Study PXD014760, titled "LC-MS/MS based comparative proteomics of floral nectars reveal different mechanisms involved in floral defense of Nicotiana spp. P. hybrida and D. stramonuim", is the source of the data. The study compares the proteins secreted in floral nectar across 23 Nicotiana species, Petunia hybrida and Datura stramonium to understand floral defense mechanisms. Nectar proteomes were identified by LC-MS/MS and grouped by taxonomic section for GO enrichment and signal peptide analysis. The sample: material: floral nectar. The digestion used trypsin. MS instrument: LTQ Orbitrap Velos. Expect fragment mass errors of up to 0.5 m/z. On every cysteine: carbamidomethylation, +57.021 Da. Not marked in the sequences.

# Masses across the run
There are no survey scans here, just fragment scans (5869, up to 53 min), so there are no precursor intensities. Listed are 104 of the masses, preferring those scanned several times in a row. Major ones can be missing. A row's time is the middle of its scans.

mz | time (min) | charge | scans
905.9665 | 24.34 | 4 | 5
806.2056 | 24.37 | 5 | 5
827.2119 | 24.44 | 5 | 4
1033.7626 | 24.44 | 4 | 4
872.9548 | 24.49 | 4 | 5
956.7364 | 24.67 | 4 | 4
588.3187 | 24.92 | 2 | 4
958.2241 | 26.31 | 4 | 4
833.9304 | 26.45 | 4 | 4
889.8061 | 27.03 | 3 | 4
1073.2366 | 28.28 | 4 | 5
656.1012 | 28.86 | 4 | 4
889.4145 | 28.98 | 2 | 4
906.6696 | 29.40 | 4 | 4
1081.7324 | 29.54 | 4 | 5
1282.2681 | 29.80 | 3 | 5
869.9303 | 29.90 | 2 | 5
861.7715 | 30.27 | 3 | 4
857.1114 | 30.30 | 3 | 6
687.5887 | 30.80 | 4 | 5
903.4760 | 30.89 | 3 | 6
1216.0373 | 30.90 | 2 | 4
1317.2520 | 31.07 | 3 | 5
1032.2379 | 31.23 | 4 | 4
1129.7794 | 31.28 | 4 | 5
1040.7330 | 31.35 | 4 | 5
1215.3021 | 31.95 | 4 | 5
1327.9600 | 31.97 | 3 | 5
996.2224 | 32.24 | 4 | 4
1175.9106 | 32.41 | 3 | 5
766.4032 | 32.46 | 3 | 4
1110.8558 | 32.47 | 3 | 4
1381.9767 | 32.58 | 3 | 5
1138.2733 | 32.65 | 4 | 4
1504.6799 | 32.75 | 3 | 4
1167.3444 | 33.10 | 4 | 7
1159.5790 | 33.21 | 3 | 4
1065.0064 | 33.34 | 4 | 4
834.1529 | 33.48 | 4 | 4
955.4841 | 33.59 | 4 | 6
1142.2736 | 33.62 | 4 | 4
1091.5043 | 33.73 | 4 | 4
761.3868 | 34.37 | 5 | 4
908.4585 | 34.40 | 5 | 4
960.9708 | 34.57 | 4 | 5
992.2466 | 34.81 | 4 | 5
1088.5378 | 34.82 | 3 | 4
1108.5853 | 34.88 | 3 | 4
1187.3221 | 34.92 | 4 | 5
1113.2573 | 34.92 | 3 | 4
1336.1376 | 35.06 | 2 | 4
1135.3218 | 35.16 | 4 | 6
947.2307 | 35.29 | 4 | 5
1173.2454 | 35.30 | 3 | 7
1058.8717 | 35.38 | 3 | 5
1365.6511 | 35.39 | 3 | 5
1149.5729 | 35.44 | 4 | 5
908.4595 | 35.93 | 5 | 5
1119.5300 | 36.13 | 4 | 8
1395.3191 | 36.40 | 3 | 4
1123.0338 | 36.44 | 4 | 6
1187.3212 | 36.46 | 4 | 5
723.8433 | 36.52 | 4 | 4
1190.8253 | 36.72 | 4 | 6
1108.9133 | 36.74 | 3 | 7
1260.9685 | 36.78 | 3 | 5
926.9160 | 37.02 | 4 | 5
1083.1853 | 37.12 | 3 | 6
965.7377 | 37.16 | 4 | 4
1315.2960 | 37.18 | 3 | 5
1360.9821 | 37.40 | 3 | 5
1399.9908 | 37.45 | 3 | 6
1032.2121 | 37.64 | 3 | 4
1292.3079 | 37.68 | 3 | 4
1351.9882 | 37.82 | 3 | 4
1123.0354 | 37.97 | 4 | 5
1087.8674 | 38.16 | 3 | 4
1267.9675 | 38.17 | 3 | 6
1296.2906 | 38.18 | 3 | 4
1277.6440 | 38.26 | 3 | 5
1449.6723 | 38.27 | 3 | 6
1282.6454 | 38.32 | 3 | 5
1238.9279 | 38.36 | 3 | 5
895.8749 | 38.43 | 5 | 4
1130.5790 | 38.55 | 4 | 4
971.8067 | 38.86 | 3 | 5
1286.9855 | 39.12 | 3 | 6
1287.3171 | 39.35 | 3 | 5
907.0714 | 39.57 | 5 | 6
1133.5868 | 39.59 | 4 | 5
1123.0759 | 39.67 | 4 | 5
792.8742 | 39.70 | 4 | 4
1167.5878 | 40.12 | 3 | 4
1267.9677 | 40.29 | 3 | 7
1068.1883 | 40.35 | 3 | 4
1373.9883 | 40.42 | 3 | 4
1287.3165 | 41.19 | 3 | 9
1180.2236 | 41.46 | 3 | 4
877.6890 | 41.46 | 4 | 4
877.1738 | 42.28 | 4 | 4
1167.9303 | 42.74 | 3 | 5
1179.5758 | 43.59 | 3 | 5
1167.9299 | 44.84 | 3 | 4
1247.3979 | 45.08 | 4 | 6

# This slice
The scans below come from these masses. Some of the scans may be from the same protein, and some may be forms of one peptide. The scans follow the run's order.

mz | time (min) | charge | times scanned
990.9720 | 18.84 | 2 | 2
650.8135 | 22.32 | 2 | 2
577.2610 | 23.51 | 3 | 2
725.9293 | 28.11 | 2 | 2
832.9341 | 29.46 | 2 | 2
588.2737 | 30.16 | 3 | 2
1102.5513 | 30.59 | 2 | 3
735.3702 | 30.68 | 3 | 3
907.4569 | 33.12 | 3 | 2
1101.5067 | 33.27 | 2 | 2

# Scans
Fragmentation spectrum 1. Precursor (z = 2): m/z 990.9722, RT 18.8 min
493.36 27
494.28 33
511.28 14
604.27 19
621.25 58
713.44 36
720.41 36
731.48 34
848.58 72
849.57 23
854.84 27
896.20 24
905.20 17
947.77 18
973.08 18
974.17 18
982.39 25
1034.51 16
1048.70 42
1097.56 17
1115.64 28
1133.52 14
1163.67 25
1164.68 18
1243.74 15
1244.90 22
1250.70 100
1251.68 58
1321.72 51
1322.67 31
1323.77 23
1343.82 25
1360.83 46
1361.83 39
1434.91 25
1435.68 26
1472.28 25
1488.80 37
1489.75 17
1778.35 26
Match: TATSGELASDTVQVQSSN[+0.9840]GK
Probability correct: 90%
Source protein: Probable aspartic proteinase GIP2 (GIP2, P0DO21, Nicotiana benthamiana)
What each peak is:
493.36	y(5)
604.27	y(6)-17
621.25	y(6)
713.44	b(8)-18
720.41	y(7)
731.48	b(8)
848.58	y(8)
849.57	y(8) iso1
854.84	y(17)^2
896.20	y(18)-18^2
905.20	y(18)^2
947.77	y(9)
982.39	p-18^2
1034.51	b(11)
1048.70	y(10)
1115.64	b(12)-18
1133.52	b(12)
1163.67	y(11)
1164.68	y(11) iso1
1243.74	b(13)-18
1250.70	y(12)
1251.68	y(12) iso1
1321.72	y(13)
1322.67	y(13) iso1
1343.82	b(14)-17
1360.83	b(14)
1361.83	b(14) iso1
1434.91	y(14)
1488.80	b(15)
1489.75	b(15) iso1

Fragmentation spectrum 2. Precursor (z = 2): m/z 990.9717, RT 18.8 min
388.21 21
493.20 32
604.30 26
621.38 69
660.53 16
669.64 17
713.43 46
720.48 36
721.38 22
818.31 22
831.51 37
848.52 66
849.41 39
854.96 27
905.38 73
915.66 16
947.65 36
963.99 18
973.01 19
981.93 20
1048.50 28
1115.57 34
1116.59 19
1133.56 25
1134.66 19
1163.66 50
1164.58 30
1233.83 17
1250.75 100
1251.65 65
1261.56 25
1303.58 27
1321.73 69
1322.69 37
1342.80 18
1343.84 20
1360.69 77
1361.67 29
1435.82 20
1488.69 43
Same precursor as scan 1 and at about the same time. Shared peaks include scan 1's y(7), y(8), y(9), y(10), y(11), y(12), y(13) and y(18)^2.
Match: TATSGELASDTVQVQSSN[+0.9840]GK
Probability correct: 85%
Source protein: Probable aspartic proteinase GIP2 (GIP2, P0DO21, Nicotiana benthamiana)
What each peak is:
388.21	y(4)-18
493.20	y(5)
604.30	y(6)-17
621.38	y(6)
660.53	b(7)
713.43	b(8)-18
720.48	y(7)
818.31	b(9)
848.52	y(8)
849.41	y(8) iso1
905.38	y(18)^2
915.66	b(10)-18
947.65	y(9)
981.93	p-18^2
1048.50	y(10)
1115.57	b(12)-18
1116.59	b(12)-18 iso1
1133.56	b(12)
1134.66	b(12) iso1
1163.66	y(11)
1164.58	y(11) iso1
1250.75	y(12)
1251.65	y(12) iso1
1261.56	b(13)
1303.58	y(13)-18
1321.73	y(13)
1322.69	y(13) iso1
1342.80	b(14)-18
1343.84	b(14)-17
1360.69	b(14)
1361.67	b(14) iso1
1488.69	b(15)

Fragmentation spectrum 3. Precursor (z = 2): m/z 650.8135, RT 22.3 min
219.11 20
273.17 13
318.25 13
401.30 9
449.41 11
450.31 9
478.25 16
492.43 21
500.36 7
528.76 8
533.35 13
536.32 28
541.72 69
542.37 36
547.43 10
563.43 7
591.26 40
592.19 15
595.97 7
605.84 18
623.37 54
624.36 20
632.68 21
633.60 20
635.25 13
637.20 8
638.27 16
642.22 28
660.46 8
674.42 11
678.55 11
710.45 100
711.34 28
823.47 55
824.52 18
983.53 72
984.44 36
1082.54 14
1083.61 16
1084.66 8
Match: FAVCLSSSTNSK
Probability correct: 99%
Source protein: Probable aspartic proteinase GIP2 (GIP2, P0DO21, Nicotiana benthamiana)
What each peak is:
219.11	b(2)
318.25	b(3)
449.41	y(4)
478.25	b(4)
492.43	y(9)^2
536.32	y(5)
541.72	y(10)^2
563.43	a(5)
591.26	b(5)
592.19	b(5) iso1
623.37	y(6)
624.36	y(6) iso1
660.46	b(6)-18
710.45	y(7)
711.34	y(7) iso1
823.47	y(8)
824.52	y(8) iso1
983.53	y(9)
984.44	y(9) iso1
1082.54	y(10)

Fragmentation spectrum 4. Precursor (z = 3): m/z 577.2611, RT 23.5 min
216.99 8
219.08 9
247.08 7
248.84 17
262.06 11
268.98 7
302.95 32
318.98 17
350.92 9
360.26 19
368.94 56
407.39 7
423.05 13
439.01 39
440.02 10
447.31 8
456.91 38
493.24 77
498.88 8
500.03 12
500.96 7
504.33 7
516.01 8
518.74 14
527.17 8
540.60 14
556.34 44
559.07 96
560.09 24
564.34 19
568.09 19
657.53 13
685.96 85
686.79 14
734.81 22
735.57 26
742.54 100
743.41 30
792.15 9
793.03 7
Match: M[+15.9949]VLGWKPSDCYDSR
Probability correct: 99%
Source protein: Aspartic proteinase-like protein 1 (LOC104218574, A0A1U7VZG8, Nicotiana sylvestris)
What each peak is:
219.08	a(2)
247.08	b(2)
262.06	y(2)
350.92	y(5)^2
360.26	b(3)
439.01	y(10)^3
516.01	b(9)^2
564.34	y(9)^2
657.53	y(10)^2
685.96	y(11)^2
734.81	b(12)^2
742.54	y(12)^2
792.15	y(13)^2

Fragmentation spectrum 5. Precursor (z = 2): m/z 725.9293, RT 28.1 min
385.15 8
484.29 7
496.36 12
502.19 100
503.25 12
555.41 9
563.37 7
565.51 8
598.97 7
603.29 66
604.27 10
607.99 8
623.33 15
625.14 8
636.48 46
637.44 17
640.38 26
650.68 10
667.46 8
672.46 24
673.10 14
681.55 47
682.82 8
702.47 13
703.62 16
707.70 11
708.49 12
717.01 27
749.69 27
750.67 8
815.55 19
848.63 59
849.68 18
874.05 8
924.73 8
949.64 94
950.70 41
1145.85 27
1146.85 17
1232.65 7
Match: TPKPLVIVTPVSEA
Probability correct: 99%
Source protein: LOW QUALITY PROTEIN: cannabidiolic acid synthase-like 1 (LOC104216430, A0A1U7V9Q8, Nicotiana sylvestris)
What each peak is:
484.29	y(5)-18
502.19	y(5)
503.25	y(5) iso1
603.29	y(6)
604.27	y(6) iso1
636.48	b(6)
637.44	b(6) iso1
681.55	b(13)^2
702.47	y(7)
717.01	p-18^2
749.69	b(7)
750.67	b(7) iso1
815.55	y(8)
848.63	b(8)
849.68	b(8) iso1
949.64	b(9)
950.70	b(9) iso1
1145.85	b(11)
1146.85	b(11) iso1
1232.65	b(12)

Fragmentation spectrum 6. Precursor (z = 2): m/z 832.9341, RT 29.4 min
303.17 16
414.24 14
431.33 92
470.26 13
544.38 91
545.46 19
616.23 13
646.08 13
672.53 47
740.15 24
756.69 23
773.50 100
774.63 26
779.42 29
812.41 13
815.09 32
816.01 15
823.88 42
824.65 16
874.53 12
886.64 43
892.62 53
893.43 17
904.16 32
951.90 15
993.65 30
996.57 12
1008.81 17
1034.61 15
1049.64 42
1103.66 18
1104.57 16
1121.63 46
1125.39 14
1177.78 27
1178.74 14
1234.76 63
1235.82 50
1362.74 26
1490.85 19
Match: DASTLQYLTQIQQR
Probability correct: 99%
Source protein: a variant or close relative of Probable aspartic proteinase GIP2 (GIP2, P0DO21, Nicotiana benthamiana)
What each peak is:
303.17	y(2)
414.24	y(3)-17
431.33	y(3)
470.26	b(5)-18
544.38	y(4)
545.46	y(4) iso1
646.08	y(10)^2
672.53	y(5)
740.15	y(12)^2
773.50	y(6)
774.63	y(6) iso1
779.42	b(7)
823.88	p-18^2
874.53	b(8)-18
886.64	y(7)
892.62	b(8)
893.43	b(8) iso1
993.65	b(9)
1049.64	y(8)
1103.66	b(10)-18
1121.63	b(10)
1177.78	y(9)
1178.74	y(9) iso1
1234.76	b(11)
1235.82	b(11) iso1
1362.74	b(12)
1490.85	b(13)

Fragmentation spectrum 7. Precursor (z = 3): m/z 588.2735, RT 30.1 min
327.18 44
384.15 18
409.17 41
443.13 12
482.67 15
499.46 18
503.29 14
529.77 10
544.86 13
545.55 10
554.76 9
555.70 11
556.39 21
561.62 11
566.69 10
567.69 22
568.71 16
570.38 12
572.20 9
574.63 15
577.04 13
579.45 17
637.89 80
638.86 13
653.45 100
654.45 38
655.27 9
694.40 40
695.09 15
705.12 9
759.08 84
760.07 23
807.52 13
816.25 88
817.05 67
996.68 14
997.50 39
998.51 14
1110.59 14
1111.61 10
Match: MDEISEYELPFPHR
Probability correct: 99%
Source protein: LOW QUALITY PROTEIN: cannabidiolic acid synthase-like 1 (LOC104216430, A0A1U7V9Q8, Nicotiana sylvestris)
What each peak is:
327.18	y(5)^2
409.17	y(3)
499.46	b(8)^2
529.77	y(8)^2
544.86	y(13)^3
555.70	b(9)^2
556.39	y(4)
637.89	y(10)^2
653.45	y(5)
654.45	y(5) iso1
694.40	y(11)^2
759.08	y(12)^2
807.52	y(13)-18^2
816.25	y(13)^2
997.50	b(8)
998.51	b(8) iso1
1110.59	b(9)
1111.61	b(9) iso1

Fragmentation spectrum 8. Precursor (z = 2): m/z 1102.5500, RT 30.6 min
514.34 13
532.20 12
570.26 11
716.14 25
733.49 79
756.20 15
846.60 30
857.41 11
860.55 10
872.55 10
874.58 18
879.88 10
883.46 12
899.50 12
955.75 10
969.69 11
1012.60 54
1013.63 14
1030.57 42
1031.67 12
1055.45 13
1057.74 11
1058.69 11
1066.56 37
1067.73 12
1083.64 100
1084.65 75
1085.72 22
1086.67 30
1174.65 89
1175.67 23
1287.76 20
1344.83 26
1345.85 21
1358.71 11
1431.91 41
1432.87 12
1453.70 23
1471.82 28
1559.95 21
Match: LSCGQVQSGLAPCLPYLQGR
Probability correct: 90%
Source protein: Non-specific lipid-transfer protein 2 (Q03461, Nicotiana tabacum)
What each peak is:
733.49	y(6)
846.60	y(7)
860.55	b(8)
899.50	b(9)-18
1012.60	b(10)-18
1013.63	b(10)-18 iso1
1030.57	b(10)
1031.67	b(10) iso1
1083.64	b(11)-18
1084.65	b(11)-18 iso1
1086.67	y(9)-17
1174.65	y(10)
1175.67	y(10) iso1
1287.76	y(11)
1344.83	y(12)
1345.85	y(12) iso1
1358.71	b(13)
1431.91	y(13)
1432.87	y(13) iso1
1453.70	b(14)-18
1471.82	b(14)
1559.95	y(14)

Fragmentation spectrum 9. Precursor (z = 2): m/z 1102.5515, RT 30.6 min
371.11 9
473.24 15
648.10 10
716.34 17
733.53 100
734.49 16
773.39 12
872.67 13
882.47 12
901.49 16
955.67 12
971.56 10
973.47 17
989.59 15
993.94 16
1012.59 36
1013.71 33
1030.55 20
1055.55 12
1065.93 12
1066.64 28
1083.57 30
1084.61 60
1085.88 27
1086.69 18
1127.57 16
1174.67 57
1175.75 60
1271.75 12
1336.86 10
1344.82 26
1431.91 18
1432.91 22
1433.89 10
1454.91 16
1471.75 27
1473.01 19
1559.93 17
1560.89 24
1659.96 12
The same precursor as scan 8 and at about the same time. Shared peaks include scan 8's b(10), b(14), y(6), y(10), y(12), y(13) and y(14).
Match: LSCGQVQSGLAPCLPYLQGR
Probability correct: 90%
Source protein: Non-specific lipid-transfer protein 2 (Q03461, Nicotiana tabacum)
What each peak is:
473.24	y(4)
733.53	y(6)
734.49	y(6) iso1
773.39	b(7)
989.59	y(8)-17
1012.59	b(10)-18
1030.55	b(10)
1083.57	b(11)-18
1084.61	b(11)-17
1174.67	y(10)
1344.82	y(12)
1431.91	y(13)
1471.75	b(14)
1559.93	y(14)

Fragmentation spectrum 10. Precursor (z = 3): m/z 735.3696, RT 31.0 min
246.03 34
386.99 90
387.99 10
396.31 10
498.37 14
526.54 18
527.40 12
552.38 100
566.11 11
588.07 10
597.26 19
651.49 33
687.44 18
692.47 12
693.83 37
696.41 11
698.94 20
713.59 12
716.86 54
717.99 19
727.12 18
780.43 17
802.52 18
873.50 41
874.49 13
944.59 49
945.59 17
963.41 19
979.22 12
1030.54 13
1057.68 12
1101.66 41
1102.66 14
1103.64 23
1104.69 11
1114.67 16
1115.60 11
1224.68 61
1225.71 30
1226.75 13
Match: LSCGQVQSGLAPCLPYLQGR
Probability correct: 50%
Source protein: Non-specific lipid-transfer protein 2 (Q03461, Nicotiana tabacum), if the peptide is right
What each peak is:
552.38	y(9)^2
588.07	y(10)^2
716.86	y(13)^2
780.43	y(14)^2
1030.54	b(10)
1101.66	b(11)
1102.66	b(11) iso1
1103.64	y(9)
1104.69	y(9) iso1

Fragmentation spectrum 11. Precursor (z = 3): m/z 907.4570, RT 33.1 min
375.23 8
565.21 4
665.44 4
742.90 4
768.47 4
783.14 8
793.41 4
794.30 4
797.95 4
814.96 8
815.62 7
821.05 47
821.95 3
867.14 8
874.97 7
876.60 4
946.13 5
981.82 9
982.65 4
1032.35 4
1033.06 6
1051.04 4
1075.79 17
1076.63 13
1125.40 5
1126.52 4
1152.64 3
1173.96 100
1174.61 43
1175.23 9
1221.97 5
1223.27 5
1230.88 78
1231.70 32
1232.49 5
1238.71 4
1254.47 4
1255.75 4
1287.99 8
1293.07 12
Match: FINPVSTASAFSSREPSSEYFIGVK
Probability correct: 99%
Source protein: Probable aspartic proteinase GIP2 (GIP2, P0DO21, Nicotiana benthamiana)
What each peak is:
375.23	b(3)
783.14	y(22)^3
793.41	y(14)^2
797.95	b(15)^2
814.96	y(23)-18^3
821.05	y(23)^3
867.14	y(15)^2
946.13	y(17)^2
981.82	y(18)^2
1032.35	y(19)^2
1075.79	y(20)^2
1125.40	y(21)^2
1173.96	y(22)^2
1230.88	y(23)^2
1255.75	y(11)
1287.99	b(24)^2

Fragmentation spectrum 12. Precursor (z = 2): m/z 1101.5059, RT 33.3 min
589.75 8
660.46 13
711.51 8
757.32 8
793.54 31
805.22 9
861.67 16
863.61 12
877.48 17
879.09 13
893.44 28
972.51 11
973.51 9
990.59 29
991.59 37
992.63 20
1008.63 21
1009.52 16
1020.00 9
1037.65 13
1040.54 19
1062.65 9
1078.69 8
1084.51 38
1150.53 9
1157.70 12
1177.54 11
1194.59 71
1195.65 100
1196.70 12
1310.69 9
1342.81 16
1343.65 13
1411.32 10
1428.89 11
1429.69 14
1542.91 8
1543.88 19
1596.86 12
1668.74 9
Match: DAFIAAANSFPGFGTTGDDTAR
Probability correct: 90%
Source protein: Acidic endochitinase Q (P17514, Nicotiana tabacum)
What each peak is:
660.46	b(7)
757.32	b(8)-17
861.67	b(9)
893.44	y(9)
990.59	b(10)-18
991.59	b(10)-17
992.63	b(10)-17 iso1
1008.63	b(10)
1009.52	b(10) iso1
1040.54	y(10)
1177.54	y(12)-17
1194.59	y(12)
1428.89	y(14)
1542.91	y(15)
1596.86	y(16)-17

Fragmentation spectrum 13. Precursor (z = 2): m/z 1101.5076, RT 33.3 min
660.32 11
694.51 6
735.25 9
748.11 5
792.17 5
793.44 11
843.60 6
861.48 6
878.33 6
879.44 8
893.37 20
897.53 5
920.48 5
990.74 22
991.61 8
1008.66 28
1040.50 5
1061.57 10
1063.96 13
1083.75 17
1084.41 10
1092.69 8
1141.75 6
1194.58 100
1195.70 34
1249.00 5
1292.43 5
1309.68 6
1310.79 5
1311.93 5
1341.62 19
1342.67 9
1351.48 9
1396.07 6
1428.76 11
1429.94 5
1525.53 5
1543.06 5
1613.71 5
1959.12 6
The same precursor as scan 12 and at about the same time. The peaks in common include scan 12's b(7), b(9), y(9), y(10), y(12) and y(14).
Match: DAFIAAANSFPGFGTTGDDTAR
Probability correct: 90%
Source protein: Acidic endochitinase Q (P17514, Nicotiana tabacum)
What each peak is:
660.32	b(7)
735.25	y(7)
861.48	b(9)
878.33	y(18)^2
893.37	y(9)
1008.66	y(20)^2 or b(10)
1040.50	y(10)
1092.69	p-18^2
1194.58	y(12)
1195.70	y(12) iso1
1309.68	b(13)
1310.79	b(13) iso1
1341.62	y(13)
1342.67	y(13) iso1
1428.76	y(14)
1429.94	y(14) iso1
1613.71	y(16)

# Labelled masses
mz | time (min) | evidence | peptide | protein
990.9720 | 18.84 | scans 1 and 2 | TATSGELASDTVQVQSSN[+0.9840]GK | GIP2
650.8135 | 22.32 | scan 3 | FAVCLSSSTNSK | GIP2
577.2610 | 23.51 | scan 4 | M[+15.9949]VLGWKPSDCYDSR | Aspartic proteinase-like protein 1 (A0A1U7VZG8)
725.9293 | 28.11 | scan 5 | TPKPLVIVTPVSEA | LOW QUALITY PROTEIN: cannabidiolic acid synthase-like 1 (A0A1U7V9Q8)
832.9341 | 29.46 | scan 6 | DASTLQYLTQIQQR | a variant or close relative of GIP2
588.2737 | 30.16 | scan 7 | MDEISEYELPFPHR | LOW QUALITY PROTEIN: cannabidiolic acid synthase-like 1 (A0A1U7V9Q8)
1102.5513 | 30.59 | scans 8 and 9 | LSCGQVQSGLAPCLPYLQGR | Non-specific lipid-transfer protein 2 (Q03461)
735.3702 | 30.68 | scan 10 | LSCGQVQSGLAPCLPYLQGR (uncertain) | Non-specific lipid-transfer protein 2 (Q03461), if the peptide is right
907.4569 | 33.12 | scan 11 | FINPVSTASAFSSREPSSEYFIGVK | GIP2
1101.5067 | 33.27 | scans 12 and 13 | DAFIAAANSFPGFGTTGDDTAR | Acidic endochitinase Q (P17514)

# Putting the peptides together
- Scans 1, 2, 3, 6 and 11: 4 peptides of Probable aspartic proteinase GIP2 (GIP2, P0DO21, Nicotiana benthamiana) or of its close relatives.
- Scans 5 and 7: 2 peptides of LOW QUALITY PROTEIN: cannabidiolic acid synthase-like 1 (LOC104216430, A0A1U7V9Q8, Nicotiana sylvestris). These scans cover residues 68-81 and 288-301 of its 409 residues.